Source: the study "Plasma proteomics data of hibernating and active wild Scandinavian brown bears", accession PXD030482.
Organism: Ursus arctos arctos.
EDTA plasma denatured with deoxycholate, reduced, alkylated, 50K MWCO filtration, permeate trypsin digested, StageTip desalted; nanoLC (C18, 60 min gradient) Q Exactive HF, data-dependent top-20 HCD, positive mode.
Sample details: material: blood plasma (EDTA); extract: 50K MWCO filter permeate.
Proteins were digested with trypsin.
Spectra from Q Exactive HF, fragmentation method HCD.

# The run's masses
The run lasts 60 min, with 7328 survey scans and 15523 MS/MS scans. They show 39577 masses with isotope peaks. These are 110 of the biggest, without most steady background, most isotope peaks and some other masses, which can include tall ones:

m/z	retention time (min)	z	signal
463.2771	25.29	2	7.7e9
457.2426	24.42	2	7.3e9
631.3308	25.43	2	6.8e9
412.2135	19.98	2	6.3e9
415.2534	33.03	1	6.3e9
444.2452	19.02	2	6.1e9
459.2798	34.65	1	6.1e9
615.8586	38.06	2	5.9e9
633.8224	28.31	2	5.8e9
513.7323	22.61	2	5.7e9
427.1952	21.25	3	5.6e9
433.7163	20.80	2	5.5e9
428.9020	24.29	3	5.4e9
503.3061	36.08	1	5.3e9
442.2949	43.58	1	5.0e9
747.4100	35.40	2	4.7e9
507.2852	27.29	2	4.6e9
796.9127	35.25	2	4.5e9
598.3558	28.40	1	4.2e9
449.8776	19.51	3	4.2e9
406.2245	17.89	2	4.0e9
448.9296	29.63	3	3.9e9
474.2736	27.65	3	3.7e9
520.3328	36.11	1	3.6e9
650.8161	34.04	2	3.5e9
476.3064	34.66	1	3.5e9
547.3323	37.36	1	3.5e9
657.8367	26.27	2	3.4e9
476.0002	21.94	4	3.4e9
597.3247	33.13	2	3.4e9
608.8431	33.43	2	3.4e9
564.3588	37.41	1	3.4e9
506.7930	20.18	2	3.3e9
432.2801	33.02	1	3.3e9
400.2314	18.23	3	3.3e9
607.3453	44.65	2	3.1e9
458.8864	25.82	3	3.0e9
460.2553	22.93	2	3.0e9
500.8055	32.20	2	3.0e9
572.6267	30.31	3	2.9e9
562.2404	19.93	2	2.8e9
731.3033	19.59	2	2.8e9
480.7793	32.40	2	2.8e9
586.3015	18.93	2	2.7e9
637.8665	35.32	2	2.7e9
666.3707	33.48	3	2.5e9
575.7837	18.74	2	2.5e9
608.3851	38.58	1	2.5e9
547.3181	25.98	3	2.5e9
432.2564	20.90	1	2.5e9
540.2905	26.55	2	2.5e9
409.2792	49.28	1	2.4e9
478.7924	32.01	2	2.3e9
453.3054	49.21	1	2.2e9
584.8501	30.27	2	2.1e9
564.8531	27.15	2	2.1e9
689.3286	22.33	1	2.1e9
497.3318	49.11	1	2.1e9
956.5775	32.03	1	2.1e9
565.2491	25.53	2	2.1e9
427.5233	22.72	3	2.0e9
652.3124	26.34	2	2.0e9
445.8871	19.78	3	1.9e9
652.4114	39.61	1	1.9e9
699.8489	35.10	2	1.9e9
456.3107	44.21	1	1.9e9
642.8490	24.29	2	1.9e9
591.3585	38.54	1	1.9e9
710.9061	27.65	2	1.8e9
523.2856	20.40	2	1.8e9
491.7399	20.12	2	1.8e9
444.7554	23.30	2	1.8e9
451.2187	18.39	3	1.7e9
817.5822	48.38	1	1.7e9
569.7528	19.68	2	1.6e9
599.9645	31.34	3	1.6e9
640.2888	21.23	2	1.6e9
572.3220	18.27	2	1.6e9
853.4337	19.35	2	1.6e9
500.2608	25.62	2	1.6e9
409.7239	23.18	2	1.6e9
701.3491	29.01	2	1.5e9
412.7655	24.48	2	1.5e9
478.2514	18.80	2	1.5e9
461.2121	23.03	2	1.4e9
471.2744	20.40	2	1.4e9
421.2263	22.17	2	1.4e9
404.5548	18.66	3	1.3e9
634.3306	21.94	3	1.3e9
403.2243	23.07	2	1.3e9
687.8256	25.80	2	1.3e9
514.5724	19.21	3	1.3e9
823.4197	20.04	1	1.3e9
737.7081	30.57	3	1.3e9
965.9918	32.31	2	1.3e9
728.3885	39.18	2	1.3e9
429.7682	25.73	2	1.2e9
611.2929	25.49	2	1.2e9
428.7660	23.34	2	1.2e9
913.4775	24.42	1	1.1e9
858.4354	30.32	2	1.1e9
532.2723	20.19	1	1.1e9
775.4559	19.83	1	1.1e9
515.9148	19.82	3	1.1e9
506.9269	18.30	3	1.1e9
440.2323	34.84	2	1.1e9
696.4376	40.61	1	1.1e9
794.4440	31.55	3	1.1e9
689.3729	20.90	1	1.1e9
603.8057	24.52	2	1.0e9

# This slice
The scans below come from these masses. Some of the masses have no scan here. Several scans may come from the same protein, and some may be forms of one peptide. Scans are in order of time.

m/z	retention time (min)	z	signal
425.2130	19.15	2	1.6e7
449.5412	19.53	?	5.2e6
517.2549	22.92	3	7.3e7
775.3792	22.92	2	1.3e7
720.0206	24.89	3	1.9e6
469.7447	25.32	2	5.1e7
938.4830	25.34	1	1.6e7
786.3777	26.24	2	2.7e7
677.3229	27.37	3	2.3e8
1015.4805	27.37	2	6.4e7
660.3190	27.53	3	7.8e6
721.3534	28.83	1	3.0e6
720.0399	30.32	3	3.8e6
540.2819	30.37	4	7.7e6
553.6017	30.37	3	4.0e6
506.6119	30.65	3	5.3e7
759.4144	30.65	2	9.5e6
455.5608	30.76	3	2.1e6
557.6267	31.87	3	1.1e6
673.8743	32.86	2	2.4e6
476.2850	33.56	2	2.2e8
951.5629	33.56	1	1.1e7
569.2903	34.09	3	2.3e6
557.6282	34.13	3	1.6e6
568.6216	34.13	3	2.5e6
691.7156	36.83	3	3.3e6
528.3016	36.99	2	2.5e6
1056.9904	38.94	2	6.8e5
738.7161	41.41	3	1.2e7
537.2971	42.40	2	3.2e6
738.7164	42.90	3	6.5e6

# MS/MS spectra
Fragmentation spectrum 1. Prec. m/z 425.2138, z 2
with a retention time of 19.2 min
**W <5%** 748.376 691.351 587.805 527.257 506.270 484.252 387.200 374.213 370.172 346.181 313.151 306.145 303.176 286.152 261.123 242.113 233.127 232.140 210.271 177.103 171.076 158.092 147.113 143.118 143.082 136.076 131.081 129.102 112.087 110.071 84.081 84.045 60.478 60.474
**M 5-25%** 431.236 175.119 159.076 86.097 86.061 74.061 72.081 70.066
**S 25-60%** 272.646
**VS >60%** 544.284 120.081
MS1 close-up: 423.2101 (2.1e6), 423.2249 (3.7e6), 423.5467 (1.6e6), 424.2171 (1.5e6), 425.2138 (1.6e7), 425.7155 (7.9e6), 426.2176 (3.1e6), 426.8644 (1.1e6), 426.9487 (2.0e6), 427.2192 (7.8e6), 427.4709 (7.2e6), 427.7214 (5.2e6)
Rank 1: TGFSQPGR
How sure: probable
Close rivals: none
Protein: Muscle RAS oncogene homolog (MRAS, A0A452UHV8, Ursus maritimus)
Identified fragments:
70.066 → imm. P
74.061 → a1
84.045 → imm. Q-NH3
112.087 → imm. R-NH3
120.081 → imm. F
131.081 → a2
158.092 → y1-NH3
159.076 → b2
175.119 → y1
232.140 → y2
272.646 → y5++
306.145 → b3
313.151 → internal SQP
346.181 → y6++
370.172 → internal SQPG
527.257 → y5-NH3
544.284 → y5
691.351 → y6
748.376 → y7

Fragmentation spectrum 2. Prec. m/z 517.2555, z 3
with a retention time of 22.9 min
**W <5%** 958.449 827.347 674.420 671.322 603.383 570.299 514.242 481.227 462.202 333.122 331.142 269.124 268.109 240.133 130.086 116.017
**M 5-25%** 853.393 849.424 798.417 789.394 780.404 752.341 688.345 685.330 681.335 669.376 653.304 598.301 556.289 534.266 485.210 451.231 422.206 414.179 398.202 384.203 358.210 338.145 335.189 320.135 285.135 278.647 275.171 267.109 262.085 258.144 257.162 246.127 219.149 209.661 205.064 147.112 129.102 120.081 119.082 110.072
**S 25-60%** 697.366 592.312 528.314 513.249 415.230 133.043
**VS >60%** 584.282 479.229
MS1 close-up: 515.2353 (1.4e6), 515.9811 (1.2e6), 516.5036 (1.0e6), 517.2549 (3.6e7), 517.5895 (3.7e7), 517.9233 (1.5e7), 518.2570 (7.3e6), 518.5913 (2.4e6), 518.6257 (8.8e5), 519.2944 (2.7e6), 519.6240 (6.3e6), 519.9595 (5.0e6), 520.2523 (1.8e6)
Rank 1: VFHEAITC[Carbamidomethyl]IGM[Oxidation]QK
How sure: confident
Close rivals: none
Protein: Alpha-1-acid glycoprotein (LOC103680130, A0A384DLK6, Ursus maritimus)
Identified fragments:
110.072 → imm. H
120.081 → imm. F
129.102 → y1-H2O
130.086 → y1-NH3
133.043 → imm. C(cam)
147.112 → y1
205.064 → internal GM[Oxidation]
219.149 → a2
257.162 → y2-H2O
258.144 → y2-NH3
262.085 → internal TC[Carbamidomethyl]
267.109 → internal HE
275.171 → y2
285.135 → internal FH
320.135 → internal HEA-H2O
331.142 → internal C[Carbamidomethyl]IG
333.122 → internal GM[Oxidation]Q
338.145 → internal HEA
358.210 → y3-CH4SO
384.203 → b3
414.179 → internal FHE
415.230 → y4-CH4SO
422.206 → y3
451.231 → internal HEAI
462.202 → y4-NH3
479.229 → y4
485.210 → internal FHEA
513.249 → b4
528.314 → y5-CH4SO
556.289 → a5
584.282 → b5
592.312 → y5
669.376 → a6
688.345 → y6-CH4SO
697.366 → b6
752.341 → y6
780.404 → b7-H2O
789.394 → y7-CH4SO
798.417 → b7
853.393 → y7
958.449 → b8

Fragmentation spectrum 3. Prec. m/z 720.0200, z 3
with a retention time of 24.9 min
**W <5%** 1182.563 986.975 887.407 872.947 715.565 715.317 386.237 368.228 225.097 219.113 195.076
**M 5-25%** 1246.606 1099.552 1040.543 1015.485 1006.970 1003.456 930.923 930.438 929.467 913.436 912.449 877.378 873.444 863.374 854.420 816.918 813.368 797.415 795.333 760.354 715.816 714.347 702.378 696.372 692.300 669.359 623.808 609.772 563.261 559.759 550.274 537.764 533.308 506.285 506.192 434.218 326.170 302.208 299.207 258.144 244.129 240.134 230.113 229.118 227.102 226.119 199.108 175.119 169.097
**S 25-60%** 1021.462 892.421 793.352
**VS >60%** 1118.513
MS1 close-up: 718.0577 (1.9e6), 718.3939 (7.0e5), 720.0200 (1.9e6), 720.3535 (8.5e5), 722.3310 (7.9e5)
Rank 1: KGLSFYTDKPEVTEEQMR
How sure: confident
Close rivals: none
Protein: Alpha-1-acid glycoprotein (LOC103680130, A0A384DLK6, Ursus maritimus)
Identified fragments:
169.097 → b2-NH3
175.119 → y1
199.108 → internal PE-CO
227.102 → internal PE
229.118 → internal EV
240.134 → internal GLS-H2O
244.129 → internal DK
258.144 → internal GLS
299.207 → b3
326.170 → internal PEV
368.228 → b4-H2O
386.237 → b4
434.218 → y3
533.308 → b5
559.759 → y9++
563.261 → y4
623.808 → y10++
692.300 → y5
696.372 → b6
714.347 → precursor-NH3+++
793.352 → y6
797.415 → b7
813.368 → y13++
854.420 → b15-NH3++
892.421 → y7
912.449 → b8
930.438 → y15++
986.975 → y16++
1003.456 → y8-H2O
1006.970 → y17-NH3++
1015.485 → y17++
1021.462 → y8
1040.543 → b9
1118.513 → y9
1246.606 → y10

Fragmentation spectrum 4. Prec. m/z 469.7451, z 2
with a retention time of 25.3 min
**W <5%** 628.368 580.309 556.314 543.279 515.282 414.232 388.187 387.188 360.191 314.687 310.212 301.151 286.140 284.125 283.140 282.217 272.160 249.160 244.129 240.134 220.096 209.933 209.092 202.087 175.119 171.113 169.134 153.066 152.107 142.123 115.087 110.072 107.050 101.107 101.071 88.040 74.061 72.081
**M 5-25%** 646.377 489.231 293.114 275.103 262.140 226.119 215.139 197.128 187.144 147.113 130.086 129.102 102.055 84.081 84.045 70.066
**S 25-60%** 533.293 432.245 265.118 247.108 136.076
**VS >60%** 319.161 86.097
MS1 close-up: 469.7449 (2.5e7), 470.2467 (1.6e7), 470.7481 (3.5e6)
Rank 1: EYLTIGDK
How sure: confident
Close rivals: none
Protein: Alpha-1-acid glycoprotein (LOC103680130, A0A384DLK6, Ursus maritimus)
Identified fragments:
74.061 → imm. T
84.045 → imm. E-H2O
84.081 → imm. K-NH3
86.097 → imm. L/I
88.040 → imm. D
101.107 → imm. K
102.055 → a1
129.102 → y1-H2O
130.086 → y1-NH3
136.076 → imm. Y
147.113 → y1
171.113 → internal IG
187.144 → internal LT-CO
197.128 → internal LT-H2O
215.139 → internal LT
244.129 → y2-H2O
262.140 → y2
265.118 → a2
272.160 → internal TIG
275.103 → b2-H2O
286.140 → internal IGD
293.114 → b2
301.151 → y3-H2O
314.687 → y6-H2O++
319.161 → y3
387.188 → internal TIGD
388.187 → b3-H2O
414.232 → y4-H2O
432.245 → y4
489.231 → b4-H2O
515.282 → y5-H2O
533.293 → y5
628.368 → y6-H2O
646.377 → y6

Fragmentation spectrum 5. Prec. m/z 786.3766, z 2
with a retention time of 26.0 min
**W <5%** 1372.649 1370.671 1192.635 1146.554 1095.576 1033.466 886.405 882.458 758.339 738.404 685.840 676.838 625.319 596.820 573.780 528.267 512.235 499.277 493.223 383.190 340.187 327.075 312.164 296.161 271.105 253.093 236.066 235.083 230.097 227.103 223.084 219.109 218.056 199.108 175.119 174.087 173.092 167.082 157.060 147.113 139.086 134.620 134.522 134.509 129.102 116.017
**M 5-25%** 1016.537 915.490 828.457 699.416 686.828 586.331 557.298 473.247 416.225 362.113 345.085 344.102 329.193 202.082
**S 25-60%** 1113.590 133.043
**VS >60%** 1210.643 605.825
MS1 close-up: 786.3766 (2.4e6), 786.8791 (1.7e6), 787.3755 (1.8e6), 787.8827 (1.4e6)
Rank 1: NSC[Carbamidomethyl]PPTSELLGSPGR
How sure: confident
Close rivals: none
Protein: glutathione peroxidase (GPX3, A0A452SDM5, Ursus americanus)
Identified fragments:
133.043 → imm. C(cam)
174.087 → a2
175.119 → y1
199.108 → internal PT
202.082 → b2
296.161 → internal PPT
312.164 → y3-NH3
329.193 → y3
344.102 → b3-H2O
345.085 → b3-NH3
362.113 → b3
383.190 → internal PPTS
416.225 → y4
473.247 → y5
512.235 → internal PPTSE
528.267 → internal PTSEL
557.298 → y11++
586.331 → y6
596.820 → y12-H2O++
605.825 → y12++
625.319 → internal PPTSEL
676.838 → y13-H2O++
685.840 → y13++
699.416 → y7
828.457 → y8
915.490 → y9
1016.537 → y10
1095.576 → y11-H2O
1113.590 → y11
1192.635 → y12-H2O
1210.643 → y12
1370.671 → y13

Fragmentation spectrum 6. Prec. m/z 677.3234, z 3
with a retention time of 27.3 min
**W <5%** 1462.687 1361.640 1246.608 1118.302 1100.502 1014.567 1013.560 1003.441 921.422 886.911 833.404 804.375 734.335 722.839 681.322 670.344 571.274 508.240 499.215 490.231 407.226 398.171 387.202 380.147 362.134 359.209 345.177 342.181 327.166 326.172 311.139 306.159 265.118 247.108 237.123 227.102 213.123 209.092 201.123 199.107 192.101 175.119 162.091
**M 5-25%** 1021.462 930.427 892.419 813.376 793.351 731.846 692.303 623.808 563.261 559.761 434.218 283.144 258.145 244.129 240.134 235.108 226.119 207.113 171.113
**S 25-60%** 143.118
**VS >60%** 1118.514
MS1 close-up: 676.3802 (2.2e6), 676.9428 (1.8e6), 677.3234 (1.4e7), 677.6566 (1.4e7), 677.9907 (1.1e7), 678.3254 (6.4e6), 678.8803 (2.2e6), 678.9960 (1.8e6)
Against scan 3, the neutral mass is about 128.09 Da lighter. Shared peaks include that scan's y7, y8, y9, y9++, y10, y10++, y13++ and y15++. Moved by the same mass: scan 3's b3 to 171.113 (b2 here), b4 to 258.145 (b3 here).
Rank 1: GLSFYTDKPEVTEEQMR
How sure: confident
Close rivals: none
Protein: Alpha-1-acid glycoprotein (LOC103680130, A0A384DLK6, Ursus maritimus)
Identified fragments:
143.118 → a2
171.113 → b2
175.119 → y1
199.107 → internal PE-CO
201.123 → internal LS
207.113 → internal SF-CO
209.092 → internal PE-H2O
227.102 → internal PE
235.108 → internal SF
237.123 → internal YT-CO
240.134 → b3-H2O
244.129 → internal DK
247.108 → internal YT-H2O
258.145 → b3
265.118 → internal YT
283.144 → internal FY-CO
306.159 → y2
311.139 → internal FY
326.172 → internal PEV
327.166 → internal TDK-H2O
345.177 → internal TDK
362.134 → internal YTD-H2O
380.147 → internal YTD
387.202 → b4-H2O
398.171 → internal SFY
434.218 → y3
508.240 → internal YTDK
559.761 → y9++
563.261 → y4
623.808 → y10++
681.322 → y11++
692.303 → y5
722.839 → y12-H2O++
731.846 → y12++
793.351 → y6
804.375 → y13-H2O++
813.376 → y13++
886.911 → y14++
892.419 → y7
921.422 → y15-H2O++
930.427 → y15++
1021.462 → y8
1100.502 → y9-H2O
1118.514 → y9
1246.608 → y10
1361.640 → y11
1462.687 → y12

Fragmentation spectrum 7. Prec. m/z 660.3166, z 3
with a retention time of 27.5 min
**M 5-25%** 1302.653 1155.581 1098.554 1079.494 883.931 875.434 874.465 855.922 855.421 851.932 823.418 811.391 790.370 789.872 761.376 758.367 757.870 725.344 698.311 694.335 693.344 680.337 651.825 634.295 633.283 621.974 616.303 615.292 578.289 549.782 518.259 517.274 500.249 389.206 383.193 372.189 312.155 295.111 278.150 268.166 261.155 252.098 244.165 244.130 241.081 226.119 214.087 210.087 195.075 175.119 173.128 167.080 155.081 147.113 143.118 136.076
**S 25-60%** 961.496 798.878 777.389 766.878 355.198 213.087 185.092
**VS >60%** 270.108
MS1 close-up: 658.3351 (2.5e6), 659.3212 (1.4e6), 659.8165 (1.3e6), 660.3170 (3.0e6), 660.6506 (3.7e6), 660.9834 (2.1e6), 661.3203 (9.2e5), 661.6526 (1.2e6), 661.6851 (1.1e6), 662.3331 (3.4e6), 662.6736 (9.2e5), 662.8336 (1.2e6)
Rank 1: DPGIFM[Oxidation]FGHSLKDEQNK
How sure: confident
Close rivals: none
Protein: a variant or close relative of Alpha-1-acid glycoprotein (LOC103680130, A0A384DLK6, Ursus maritimus)
Identified fragments:
147.113 → y1
155.081 → internal PG
185.092 → a2
195.075 → b2-H2O
213.087 → b2
244.130 → y2-NH3
252.098 → b3-H2O
261.155 → y2
268.166 → internal PGI
270.108 → b3
295.111 → internal FM[Oxidation]
355.198 → a4
372.189 → y3-NH3
383.193 → b4
500.249 → y4-H2O
518.259 → y4
549.782 → y9++
578.289 → y10++
621.974 → y16+++
633.283 → y5
651.825 → y11++
693.344 → y12-CH4SO++
725.344 → y12++
761.376 → y6
766.878 → y13-CH4SO++
789.872 → y13-H2O++
790.370 → y13-NH3++
798.878 → y13++
823.418 → y14-CH4SO++
851.932 → y15-CH4SO++
855.421 → y14++
855.922 → y14++ iso1
874.465 → y7
883.931 → y15++
961.496 → y8
1098.554 → y9
1155.581 → y10
1302.653 → y11

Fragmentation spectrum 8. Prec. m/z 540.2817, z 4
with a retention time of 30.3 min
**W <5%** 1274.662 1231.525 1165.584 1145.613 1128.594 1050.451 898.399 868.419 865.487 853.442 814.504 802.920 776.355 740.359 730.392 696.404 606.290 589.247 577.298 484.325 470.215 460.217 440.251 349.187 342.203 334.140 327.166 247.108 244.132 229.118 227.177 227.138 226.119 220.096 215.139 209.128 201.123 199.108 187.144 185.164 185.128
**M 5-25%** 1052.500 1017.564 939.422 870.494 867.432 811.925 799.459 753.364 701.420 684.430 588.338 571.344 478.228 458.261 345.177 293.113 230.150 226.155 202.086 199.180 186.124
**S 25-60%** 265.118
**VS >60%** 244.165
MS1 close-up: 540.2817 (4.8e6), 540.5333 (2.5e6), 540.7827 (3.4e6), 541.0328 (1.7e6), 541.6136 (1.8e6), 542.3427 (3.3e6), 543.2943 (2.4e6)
Rank 1: YEYGKEQFADLLLTKDPK
How sure: probable
Close rivals: none
Protein: Alpha-1-acid glycoprotein (LOC103680130, A0A384DLK6, Ursus maritimus)
Identified fragments:
186.124 → internal GK
187.144 → internal LT-CO
199.180 → internal LL-CO
201.123 → internal DL-CO
215.139 → internal LT
226.155 → y2-H2O
227.138 → y2-NH3
227.177 → internal LL
229.118 → internal DL
230.150 → internal TK
244.165 → y2
265.118 → a2
293.113 → b2
327.166 → internal TKD-H2O
334.140 → internal FAD
342.203 → y6-H2O++
345.177 → internal TKD
349.187 → internal YGK
458.261 → internal LTKD
478.228 → internal EYGK
588.338 → y5
701.420 → y6
814.504 → y7
898.399 → b7
1231.525 → b10

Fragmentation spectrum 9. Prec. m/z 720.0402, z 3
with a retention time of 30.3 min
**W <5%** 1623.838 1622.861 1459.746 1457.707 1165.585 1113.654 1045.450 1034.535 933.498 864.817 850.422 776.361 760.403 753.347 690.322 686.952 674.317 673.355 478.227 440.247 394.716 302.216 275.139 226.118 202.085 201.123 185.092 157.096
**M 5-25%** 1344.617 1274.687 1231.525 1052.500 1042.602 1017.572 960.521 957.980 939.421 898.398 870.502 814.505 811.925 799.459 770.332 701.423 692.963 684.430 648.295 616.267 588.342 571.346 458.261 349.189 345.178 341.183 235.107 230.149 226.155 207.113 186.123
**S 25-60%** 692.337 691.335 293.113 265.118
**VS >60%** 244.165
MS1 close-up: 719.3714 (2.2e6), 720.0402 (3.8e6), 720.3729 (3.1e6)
Same neutral mass as scan 8, at another charge and at about the same time. Shared peaks include scan 8's b2, b7, b10, y2, y5, y6 and y7.
Rank 1: YEYGKEQFADLLLTKDPK
How sure: confident
Close rivals: none
Protein: Alpha-1-acid glycoprotein (LOC103680130, A0A384DLK6, Ursus maritimus)
Identified fragments:
186.123 → internal GK
226.155 → y2-H2O
230.149 → internal TK
244.165 → y2
265.118 → a2
293.113 → b2
341.183 → y3-H2O
345.178 → internal TKD
349.189 → internal YGK
458.261 → internal LTKD
478.227 → internal EYGK
588.342 → y5
616.267 → b10++
701.423 → y6
770.332 → b6
814.505 → y7
898.398 → b7
933.498 → y16++
957.980 → b16++
1042.602 → y9
1045.450 → b8
1113.654 → y10
1231.525 → b10
1344.617 → b11
1457.707 → b12

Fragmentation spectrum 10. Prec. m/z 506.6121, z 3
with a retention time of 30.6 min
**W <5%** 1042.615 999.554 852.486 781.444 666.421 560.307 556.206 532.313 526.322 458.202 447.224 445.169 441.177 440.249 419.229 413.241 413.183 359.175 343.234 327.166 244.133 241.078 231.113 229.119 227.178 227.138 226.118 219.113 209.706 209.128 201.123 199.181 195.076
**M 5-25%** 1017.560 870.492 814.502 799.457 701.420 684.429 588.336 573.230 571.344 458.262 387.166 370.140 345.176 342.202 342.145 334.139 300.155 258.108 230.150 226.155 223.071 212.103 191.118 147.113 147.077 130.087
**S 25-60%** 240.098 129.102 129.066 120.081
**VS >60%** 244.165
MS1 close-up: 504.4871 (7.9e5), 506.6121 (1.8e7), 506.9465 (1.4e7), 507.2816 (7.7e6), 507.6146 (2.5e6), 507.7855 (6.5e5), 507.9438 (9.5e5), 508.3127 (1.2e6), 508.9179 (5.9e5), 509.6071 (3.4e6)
Compared with scan 8, the neutral mass is about 640.28 Da lighter. Shared peaks include that scan's y2, y5, y6 and y7. Moved by the same mass: scan 8's b7 to 258.108 (b2 here).
Rank 1: EQFADLLLTKDPK
How sure: confident
Close rivals: none
Protein: Alpha-1-acid glycoprotein (LOC103680130, A0A384DLK6, Ursus maritimus)
Identified fragments:
120.081 → imm. F
129.102 → y1-H2O
130.087 → y1-NH3
147.113 → y1
191.118 → internal FA-CO
199.181 → internal LL-CO
201.123 → internal DL-CO
219.113 → internal FA
226.155 → y2-H2O
227.138 → y2-NH3
227.178 → internal LL
229.119 → internal DL
230.150 → internal TK
240.098 → b2-H2O
244.165 → y2
258.108 → b2
300.155 → internal ADL
327.166 → internal TKD-H2O
334.139 → internal FAD
342.202 → internal DLL
343.234 → internal LTK
345.176 → internal TKD
387.166 → b3-H2O
413.241 → internal ADLL
447.224 → internal FADL
458.202 → b4-H2O
458.262 → internal LTKD
573.230 → b5-H2O
588.336 → y5
701.420 → y6
814.502 → y7
1042.615 → y9

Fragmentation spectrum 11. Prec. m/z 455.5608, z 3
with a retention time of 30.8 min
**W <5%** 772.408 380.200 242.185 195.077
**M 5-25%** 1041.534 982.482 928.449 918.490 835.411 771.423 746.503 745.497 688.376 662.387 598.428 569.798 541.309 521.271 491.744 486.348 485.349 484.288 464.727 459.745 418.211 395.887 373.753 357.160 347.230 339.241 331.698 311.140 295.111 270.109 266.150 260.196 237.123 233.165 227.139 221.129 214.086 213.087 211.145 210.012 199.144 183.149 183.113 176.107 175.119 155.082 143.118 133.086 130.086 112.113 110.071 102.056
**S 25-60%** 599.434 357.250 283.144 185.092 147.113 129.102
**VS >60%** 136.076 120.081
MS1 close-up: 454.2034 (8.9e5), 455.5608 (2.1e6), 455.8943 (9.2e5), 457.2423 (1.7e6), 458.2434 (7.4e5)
Against scan 7, this peptide measures about 614.27 Da lighter. Shared peaks include that scan's b2, b3 and y1. Shifted by that mass: scan 7's y7 to 260.196 (y2 here), y8 to 347.230 (y3 here), y9 to 484.288 (y4 here), y10 to 541.309 (y5 here), y11 to 688.376 (y6 here).
Rank 1: DPGIFM[Oxidation]FGHSLK
How sure: confident
Close rivals: none
Protein: a variant or close relative of Alpha-1-acid glycoprotein (LOC103680130, A0A384DLK6, Ursus maritimus)
Identified fragments:
110.071 → imm. H
120.081 → imm. F
129.102 → y1-H2O
130.086 → y1-NH3
147.113 → y1
185.092 → a2
195.077 → b2-H2O
213.087 → b2
242.185 → y2-H2O
260.196 → y2
270.109 → b3
347.230 → y3
418.211 → y7++
459.745 → y8-CH4SO++
484.288 → y4
491.744 → y8++
541.309 → y5
688.376 → y6
835.411 → y7
982.482 → y8

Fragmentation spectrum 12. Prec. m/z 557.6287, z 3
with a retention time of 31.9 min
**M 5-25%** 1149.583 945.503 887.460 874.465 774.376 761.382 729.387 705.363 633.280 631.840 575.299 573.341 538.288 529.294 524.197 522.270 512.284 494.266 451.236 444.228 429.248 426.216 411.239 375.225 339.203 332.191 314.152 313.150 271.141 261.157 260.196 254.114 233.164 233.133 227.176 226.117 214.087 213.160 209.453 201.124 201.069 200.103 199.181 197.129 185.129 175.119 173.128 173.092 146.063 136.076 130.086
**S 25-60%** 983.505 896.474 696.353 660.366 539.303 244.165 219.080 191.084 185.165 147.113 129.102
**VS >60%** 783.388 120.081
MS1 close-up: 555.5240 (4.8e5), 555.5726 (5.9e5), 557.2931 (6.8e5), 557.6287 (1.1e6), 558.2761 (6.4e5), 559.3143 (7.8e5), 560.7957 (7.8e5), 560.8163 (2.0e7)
Rank 1: IFM[Oxidation]LGFALKDEQNK picked at isotope +1
How sure: confident
Close rivals: none
Protein: a variant or close relative of Alpha-1-acid glycoprotein (LOC103680130, A0A384DLK6, Ursus maritimus)
Identified fragments:
120.081 → imm. F
129.102 → y1-H2O
130.086 → y1-NH3
147.113 → y1
233.164 → a2
261.157 → b2
575.299 → y10++
631.840 → y11++
633.280 → y5
696.353 → b12-H2O++
705.363 → b12++
761.382 → y6
874.465 → y7
945.503 → y8
1149.583 → y10

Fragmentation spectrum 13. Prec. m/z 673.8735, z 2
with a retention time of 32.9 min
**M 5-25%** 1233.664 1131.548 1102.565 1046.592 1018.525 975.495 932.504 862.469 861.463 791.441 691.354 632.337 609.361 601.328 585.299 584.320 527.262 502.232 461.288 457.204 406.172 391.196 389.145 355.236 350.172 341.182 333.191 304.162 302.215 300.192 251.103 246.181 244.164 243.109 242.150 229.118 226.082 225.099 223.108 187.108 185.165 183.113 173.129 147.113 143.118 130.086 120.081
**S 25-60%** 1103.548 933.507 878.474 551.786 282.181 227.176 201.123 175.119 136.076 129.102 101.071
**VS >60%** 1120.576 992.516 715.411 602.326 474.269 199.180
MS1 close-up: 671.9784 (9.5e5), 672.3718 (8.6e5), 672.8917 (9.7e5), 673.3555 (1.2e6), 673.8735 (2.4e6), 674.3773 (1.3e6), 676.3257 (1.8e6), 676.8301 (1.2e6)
Rank 1: LLQNYLQGLER
How sure: confident
Close rivals: none
Protein: Cell growth regulator with EF hand domain protein 1 (CGREF1, A0A452QRC5, Ursus americanus)
Identified fragments:
101.071 → imm. Q
136.076 → imm. Y
175.119 → y1
199.180 → a2
227.176 → b2
242.150 → internal LQ
243.109 → internal QN
304.162 → y2
355.236 → b3
391.196 → internal NYL
406.172 → internal QNY
474.269 → y4
551.786 → y9-H2O++
584.320 → y5-H2O
585.299 → y5-NH3
602.326 → y5
632.337 → b5
715.411 → y6
878.474 → y7
975.495 → y8-NH3
992.516 → y8
1102.565 → y9-H2O
1103.548 → y9-NH3
1120.576 → y9
1233.664 → y10

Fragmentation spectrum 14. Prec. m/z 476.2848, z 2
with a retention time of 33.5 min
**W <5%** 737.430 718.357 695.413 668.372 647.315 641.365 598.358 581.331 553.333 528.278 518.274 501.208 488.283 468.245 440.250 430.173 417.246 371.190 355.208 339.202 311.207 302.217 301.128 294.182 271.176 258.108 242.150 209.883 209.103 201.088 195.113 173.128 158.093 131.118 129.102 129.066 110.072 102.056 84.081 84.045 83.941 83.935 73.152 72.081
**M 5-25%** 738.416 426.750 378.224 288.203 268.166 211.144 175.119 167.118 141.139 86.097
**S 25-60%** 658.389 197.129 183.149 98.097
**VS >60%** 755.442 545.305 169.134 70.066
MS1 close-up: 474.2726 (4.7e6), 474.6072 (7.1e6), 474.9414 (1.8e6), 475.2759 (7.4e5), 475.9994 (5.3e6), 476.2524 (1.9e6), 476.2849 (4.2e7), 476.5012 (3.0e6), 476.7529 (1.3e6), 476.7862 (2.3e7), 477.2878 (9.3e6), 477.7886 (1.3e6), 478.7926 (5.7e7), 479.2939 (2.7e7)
Rank 1: VPPPTSVVR
How sure: probable
Close rivals: none
Protein: Histone-lysine N-methyltransferase 2B (KMT2B, A0A452S402, Ursus americanus)
Identified fragments:
70.066 → imm. P
72.081 → imm. V
158.093 → y1-NH3
167.118 → internal PP-CO
169.134 → a2
175.119 → y1
195.113 → internal PP
197.129 → b2
294.182 → b3
378.224 → y7++
426.750 → y8++
581.331 → internal PPTSVV
641.365 → y6-NH3
658.389 → y6
737.430 → y7-H2O
738.416 → y7-NH3
755.442 → y7

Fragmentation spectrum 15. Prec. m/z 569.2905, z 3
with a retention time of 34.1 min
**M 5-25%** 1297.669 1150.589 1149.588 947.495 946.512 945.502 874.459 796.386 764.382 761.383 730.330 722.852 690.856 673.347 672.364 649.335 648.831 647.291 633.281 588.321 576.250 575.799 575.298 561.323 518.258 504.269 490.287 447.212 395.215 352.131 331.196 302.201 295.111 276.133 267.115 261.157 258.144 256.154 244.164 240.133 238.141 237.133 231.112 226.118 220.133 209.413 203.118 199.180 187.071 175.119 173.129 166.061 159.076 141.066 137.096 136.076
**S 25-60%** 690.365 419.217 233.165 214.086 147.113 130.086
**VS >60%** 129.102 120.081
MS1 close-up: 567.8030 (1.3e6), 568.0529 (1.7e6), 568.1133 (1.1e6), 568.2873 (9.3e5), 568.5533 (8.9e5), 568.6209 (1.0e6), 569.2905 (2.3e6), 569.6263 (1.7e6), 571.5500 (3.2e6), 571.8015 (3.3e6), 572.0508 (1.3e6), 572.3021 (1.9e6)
Rank 1: IFM[Oxidation]FGFALKDEQNK picked at isotope +2
How sure: confident
Close rivals: none
Protein: Alpha-1-acid glycoprotein (LOC103680130, A0A384DLK6, Ursus maritimus)
Identified fragments:
120.081 → imm. F
129.102 → y1-H2O
130.086 → y1-NH3
147.113 → y1
233.165 → a2
261.157 → b2
276.133 → internal GFA
352.131 → internal M[Oxidation]FG
518.258 → y4
575.298 → y10++
575.799 → y10++ iso1
633.281 → y5
648.831 → y11++
649.335 → y11++ iso1
761.383 → y6
874.459 → y7
945.502 → y8
946.512 → y8 iso1
1149.588 → y10
1150.589 → y10 iso1

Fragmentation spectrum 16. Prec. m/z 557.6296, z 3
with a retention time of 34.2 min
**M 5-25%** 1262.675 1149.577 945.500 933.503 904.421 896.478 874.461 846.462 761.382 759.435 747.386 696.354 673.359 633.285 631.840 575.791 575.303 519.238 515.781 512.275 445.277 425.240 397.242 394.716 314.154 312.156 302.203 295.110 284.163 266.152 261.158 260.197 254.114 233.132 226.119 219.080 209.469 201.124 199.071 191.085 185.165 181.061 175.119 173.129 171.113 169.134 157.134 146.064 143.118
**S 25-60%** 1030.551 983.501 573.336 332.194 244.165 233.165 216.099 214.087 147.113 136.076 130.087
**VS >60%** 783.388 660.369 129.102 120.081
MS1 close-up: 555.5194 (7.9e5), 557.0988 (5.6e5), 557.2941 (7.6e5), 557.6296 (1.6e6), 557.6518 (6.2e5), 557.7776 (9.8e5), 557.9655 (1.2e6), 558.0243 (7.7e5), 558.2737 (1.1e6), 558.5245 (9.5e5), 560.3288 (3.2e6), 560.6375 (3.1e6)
Rank 1: IFM[Oxidation]LGFALKDEQNK picked at isotope +1
How sure: probable
Close rivals: none
Protein: a variant or close relative of Alpha-1-acid glycoprotein (LOC103680130, A0A384DLK6, Ursus maritimus)
Identified fragments:
120.081 → imm. F
129.102 → y1-H2O
130.087 → y1-NH3
147.113 → y1
233.165 → a2
261.158 → b2
332.194 → internal FAL
575.303 → y10++
631.840 → y11++
633.285 → y5
696.354 → b12-H2O++
761.382 → y6
874.461 → y7
945.500 → y8
1149.577 → y10
1262.675 → y11

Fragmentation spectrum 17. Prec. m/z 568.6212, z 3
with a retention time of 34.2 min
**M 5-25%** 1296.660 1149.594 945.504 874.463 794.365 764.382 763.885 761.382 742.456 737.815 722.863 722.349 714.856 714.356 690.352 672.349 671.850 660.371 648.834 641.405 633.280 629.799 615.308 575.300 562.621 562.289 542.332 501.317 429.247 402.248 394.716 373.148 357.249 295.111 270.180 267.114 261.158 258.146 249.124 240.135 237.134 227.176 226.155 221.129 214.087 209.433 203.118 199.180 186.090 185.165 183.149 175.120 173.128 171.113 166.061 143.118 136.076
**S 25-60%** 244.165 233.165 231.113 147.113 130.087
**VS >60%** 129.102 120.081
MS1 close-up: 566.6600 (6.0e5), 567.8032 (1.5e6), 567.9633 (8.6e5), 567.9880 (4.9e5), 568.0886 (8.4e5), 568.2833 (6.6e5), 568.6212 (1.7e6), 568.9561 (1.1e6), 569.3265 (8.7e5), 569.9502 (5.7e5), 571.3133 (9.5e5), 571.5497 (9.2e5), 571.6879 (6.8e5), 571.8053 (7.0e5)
Rank 1: IFM[Oxidation]FGFALKDEQNK
How sure: confident
Close rivals: none
Protein: Alpha-1-acid glycoprotein (LOC103680130, A0A384DLK6, Ursus maritimus)
Identified fragments:
120.081 → imm. F
129.102 → y1-H2O
130.087 → y1-NH3
147.113 → y1
233.165 → a2
261.158 → b2
562.621 → precursor-H2O+++
575.300 → y10++
633.280 → y5
648.834 → y11++
722.349 → b12++
761.382 → y6
874.463 → y7
945.504 → y8
1149.594 → y10
1296.660 → y11

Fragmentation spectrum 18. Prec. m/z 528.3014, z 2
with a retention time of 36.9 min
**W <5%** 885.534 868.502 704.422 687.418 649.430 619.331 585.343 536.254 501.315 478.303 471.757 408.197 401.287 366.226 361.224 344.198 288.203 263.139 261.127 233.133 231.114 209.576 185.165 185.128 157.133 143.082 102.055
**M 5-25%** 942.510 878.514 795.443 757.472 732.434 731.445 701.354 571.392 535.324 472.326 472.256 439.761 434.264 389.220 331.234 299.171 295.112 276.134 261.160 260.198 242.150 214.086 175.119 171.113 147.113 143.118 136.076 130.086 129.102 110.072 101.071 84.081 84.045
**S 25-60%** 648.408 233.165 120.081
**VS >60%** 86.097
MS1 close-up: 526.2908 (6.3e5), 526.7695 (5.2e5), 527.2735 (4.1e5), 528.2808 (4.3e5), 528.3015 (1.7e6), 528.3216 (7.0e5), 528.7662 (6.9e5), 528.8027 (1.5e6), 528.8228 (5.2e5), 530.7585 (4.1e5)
Rank 1: IFM[Oxidation]LGFALK
How sure: confident
Close rivals: none
Protein: a variant or close relative of Alpha-1-acid glycoprotein (LOC103680130, A0A384DLK6, Ursus maritimus)
Identified fragments:
84.081 → imm. K-NH3
86.097 → imm. L/I
120.081 → imm. F
129.102 → y1-H2O
130.086 → y1-NH3
143.118 → internal LG-CO
147.113 → y1
157.133 → internal AL-CO
171.113 → internal LG
185.128 → internal AL
233.133 → internal M[Oxidation]L-CO
233.165 → a2
260.198 → y2
261.127 → internal M[Oxidation]L
261.160 → b2
276.134 → internal GFA
295.112 → internal FM[Oxidation]
331.234 → y3
344.198 → b3-CH4SO
389.220 → internal LGFA
408.197 → b3
439.761 → y8-CH4SO++
471.757 → y8++
472.256 → y8++ iso1
478.303 → y4
535.324 → y5
648.408 → y6
731.445 → y7-CH4SO
795.443 → y7
878.514 → y8-CH4SO
942.510 → y8

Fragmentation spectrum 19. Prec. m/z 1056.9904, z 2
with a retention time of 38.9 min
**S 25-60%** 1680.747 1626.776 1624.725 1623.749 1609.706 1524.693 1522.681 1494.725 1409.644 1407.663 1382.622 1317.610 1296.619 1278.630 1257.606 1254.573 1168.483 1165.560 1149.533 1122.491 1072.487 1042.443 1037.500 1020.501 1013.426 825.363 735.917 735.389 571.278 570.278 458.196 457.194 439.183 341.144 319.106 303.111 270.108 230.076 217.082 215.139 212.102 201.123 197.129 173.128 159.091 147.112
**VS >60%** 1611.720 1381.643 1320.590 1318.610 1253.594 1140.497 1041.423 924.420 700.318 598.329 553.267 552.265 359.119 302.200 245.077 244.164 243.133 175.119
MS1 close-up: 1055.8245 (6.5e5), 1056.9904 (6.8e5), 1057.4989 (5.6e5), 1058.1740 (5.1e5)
Rank 1: DTPNEFEAHVIQLENDEI
How sure: probable
Close rivals: none
Protein: Cell growth regulator with EF hand domain protein 1 (CGREF1, A0A452QRC5, Ursus americanus)
Identified fragments:
217.082 → b2
243.133 → y2-H2O
1041.423 → b9
1122.491 → b10-H2O
1140.497 → b10
1253.594 → b11
1381.643 → b12
1494.725 → b13
1623.749 → b14

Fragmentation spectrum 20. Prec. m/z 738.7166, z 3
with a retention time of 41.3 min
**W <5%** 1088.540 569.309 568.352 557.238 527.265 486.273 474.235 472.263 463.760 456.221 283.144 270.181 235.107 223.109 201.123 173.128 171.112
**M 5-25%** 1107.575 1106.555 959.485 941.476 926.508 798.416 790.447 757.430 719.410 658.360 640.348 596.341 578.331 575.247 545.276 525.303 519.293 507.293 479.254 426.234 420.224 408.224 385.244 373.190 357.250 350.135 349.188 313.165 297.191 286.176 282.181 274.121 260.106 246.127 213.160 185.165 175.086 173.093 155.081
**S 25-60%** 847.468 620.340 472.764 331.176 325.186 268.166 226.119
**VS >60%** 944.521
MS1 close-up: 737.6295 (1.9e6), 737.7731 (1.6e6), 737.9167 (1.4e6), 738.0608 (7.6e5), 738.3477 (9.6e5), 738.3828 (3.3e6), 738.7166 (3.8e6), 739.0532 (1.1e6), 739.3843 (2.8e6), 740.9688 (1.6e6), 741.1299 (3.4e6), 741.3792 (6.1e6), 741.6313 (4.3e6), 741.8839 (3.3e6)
Rank 1: not identified

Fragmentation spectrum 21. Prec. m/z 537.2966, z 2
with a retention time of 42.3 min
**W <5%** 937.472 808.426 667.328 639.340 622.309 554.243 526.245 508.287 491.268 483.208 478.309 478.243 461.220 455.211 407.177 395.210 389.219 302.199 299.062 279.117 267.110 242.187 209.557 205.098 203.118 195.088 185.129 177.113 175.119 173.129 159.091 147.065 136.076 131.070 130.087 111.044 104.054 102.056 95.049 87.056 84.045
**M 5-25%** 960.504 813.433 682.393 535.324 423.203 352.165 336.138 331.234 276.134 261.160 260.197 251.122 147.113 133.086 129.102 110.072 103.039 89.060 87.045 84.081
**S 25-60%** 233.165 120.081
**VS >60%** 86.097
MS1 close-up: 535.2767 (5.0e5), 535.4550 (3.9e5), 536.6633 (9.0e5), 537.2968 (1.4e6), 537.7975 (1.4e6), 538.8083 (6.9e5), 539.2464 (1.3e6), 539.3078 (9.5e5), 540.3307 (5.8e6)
Rank 1: IFMFGFALK
How sure: confident
Close rivals: none
Protein: Alpha-1-acid glycoprotein (LOC103680130, A0A384DLK6, Ursus maritimus)
Identified fragments:
84.081 → imm. K-NH3
86.097 → imm. L/I
104.054 → imm. M
120.081 → imm. F
129.102 → y1-H2O
130.087 → y1-NH3
147.113 → y1
185.129 → internal AL
205.098 → internal FG
233.165 → a2
242.187 → y2-H2O
251.122 → internal FM-CO
260.197 → y2
261.160 → b2
276.134 → internal GFA
279.117 → internal FM
331.234 → y3
336.138 → internal MFG
352.165 → internal FGF
389.219 → internal GFAL
423.203 → internal FGFA
483.208 → internal FMFG
535.324 → y5
682.393 → y6
813.433 → y7
960.504 → y8

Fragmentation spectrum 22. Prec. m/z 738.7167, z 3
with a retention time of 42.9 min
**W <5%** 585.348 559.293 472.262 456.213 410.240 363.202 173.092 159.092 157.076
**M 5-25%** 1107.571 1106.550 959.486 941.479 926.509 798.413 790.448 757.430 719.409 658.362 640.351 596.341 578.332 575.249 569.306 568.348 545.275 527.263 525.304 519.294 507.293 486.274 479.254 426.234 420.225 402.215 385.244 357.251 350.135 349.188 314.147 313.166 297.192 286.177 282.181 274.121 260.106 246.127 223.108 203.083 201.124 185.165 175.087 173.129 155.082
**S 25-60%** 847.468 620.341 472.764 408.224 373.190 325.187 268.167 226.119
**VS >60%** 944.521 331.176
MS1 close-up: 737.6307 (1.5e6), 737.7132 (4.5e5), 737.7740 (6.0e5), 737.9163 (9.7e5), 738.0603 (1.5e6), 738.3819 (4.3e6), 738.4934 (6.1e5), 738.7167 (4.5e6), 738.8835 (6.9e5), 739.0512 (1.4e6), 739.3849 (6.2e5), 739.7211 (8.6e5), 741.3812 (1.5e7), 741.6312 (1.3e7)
Rank 1: unidentified

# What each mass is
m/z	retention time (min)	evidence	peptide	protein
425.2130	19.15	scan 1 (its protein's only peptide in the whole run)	TGFSQPGR	MRAS (rests on one peptide)
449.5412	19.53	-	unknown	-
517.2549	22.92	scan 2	VFHEAITC[Carbamidomethyl]IGM[Oxidation]QK	Alpha-1-acid glycoprotein (A0A384DLK6)
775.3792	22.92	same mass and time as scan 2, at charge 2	VFHEAITC[Carbamidomethyl]IGM[Oxidation]QK	Alpha-1-acid glycoprotein (A0A384DLK6)
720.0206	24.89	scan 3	KGLSFYTDKPEVTEEQMR	Alpha-1-acid glycoprotein (A0A384DLK6)
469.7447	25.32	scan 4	EYLTIGDK	Alpha-1-acid glycoprotein (A0A384DLK6)
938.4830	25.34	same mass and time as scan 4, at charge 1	EYLTIGDK	Alpha-1-acid glycoprotein (A0A384DLK6)
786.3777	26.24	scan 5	NSC[Carbamidomethyl]PPTSELLGSPGR	GPX3
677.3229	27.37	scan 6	GLSFYTDKPEVTEEQMR	Alpha-1-acid glycoprotein (A0A384DLK6)
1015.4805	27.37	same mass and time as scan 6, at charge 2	GLSFYTDKPEVTEEQMR	Alpha-1-acid glycoprotein (A0A384DLK6)
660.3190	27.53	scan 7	DPGIFM[Oxidation]FGHSLKDEQNK	a variant or close relative of Alpha-1-acid glycoprotein (A0A384DLK6)
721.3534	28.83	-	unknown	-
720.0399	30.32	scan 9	YEYGKEQFADLLLTKDPK	Alpha-1-acid glycoprotein (A0A384DLK6)
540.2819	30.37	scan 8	YEYGKEQFADLLLTKDPK	Alpha-1-acid glycoprotein (A0A384DLK6)
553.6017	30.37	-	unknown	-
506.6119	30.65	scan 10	EQFADLLLTKDPK	Alpha-1-acid glycoprotein (A0A384DLK6)
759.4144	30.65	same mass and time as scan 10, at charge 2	EQFADLLLTKDPK	Alpha-1-acid glycoprotein (A0A384DLK6)
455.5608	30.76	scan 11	DPGIFM[Oxidation]FGHSLK	a variant or close relative of Alpha-1-acid glycoprotein (A0A384DLK6)
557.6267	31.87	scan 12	IFM[Oxidation]LGFALKDEQNK picked at isotope +1	a variant or close relative of Alpha-1-acid glycoprotein (A0A384DLK6)
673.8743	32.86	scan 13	LLQNYLQGLER	CGREF1
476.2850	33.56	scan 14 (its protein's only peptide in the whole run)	VPPPTSVVR	KMT2B (rests on one peptide)
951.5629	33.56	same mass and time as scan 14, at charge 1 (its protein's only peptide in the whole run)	VPPPTSVVR	KMT2B (rests on one peptide)
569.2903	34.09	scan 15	IFM[Oxidation]FGFALKDEQNK picked at isotope +2	Alpha-1-acid glycoprotein (A0A384DLK6)
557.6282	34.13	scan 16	IFM[Oxidation]LGFALKDEQNK picked at isotope +1	a variant or close relative of Alpha-1-acid glycoprotein (A0A384DLK6)
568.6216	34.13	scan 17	IFM[Oxidation]FGFALKDEQNK	Alpha-1-acid glycoprotein (A0A384DLK6)
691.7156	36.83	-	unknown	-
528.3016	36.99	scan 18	IFM[Oxidation]LGFALK	a variant or close relative of Alpha-1-acid glycoprotein (A0A384DLK6)
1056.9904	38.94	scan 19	DTPNEFEAHVIQLENDEI	CGREF1
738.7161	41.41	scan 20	unknown	-
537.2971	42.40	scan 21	IFMFGFALK	Alpha-1-acid glycoprotein (A0A384DLK6)
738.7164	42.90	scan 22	unknown	-

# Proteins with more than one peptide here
- Scans 2, 3, 4, 6, 7, 8, 9, 10, 11, 12, 15, 16, 17, 18 and 21: 12 peptides of Alpha-1-acid glycoprotein (LOC103680130, A0A384DLK6, Ursus maritimus) or of its close relatives.
- Scans 13 and 19: 2 peptides of Cell growth regulator with EF hand domain protein 1 (CGREF1, A0A452QRC5, Ursus americanus). These scans cover residues 50-60 and 244-261 of its 261 residues.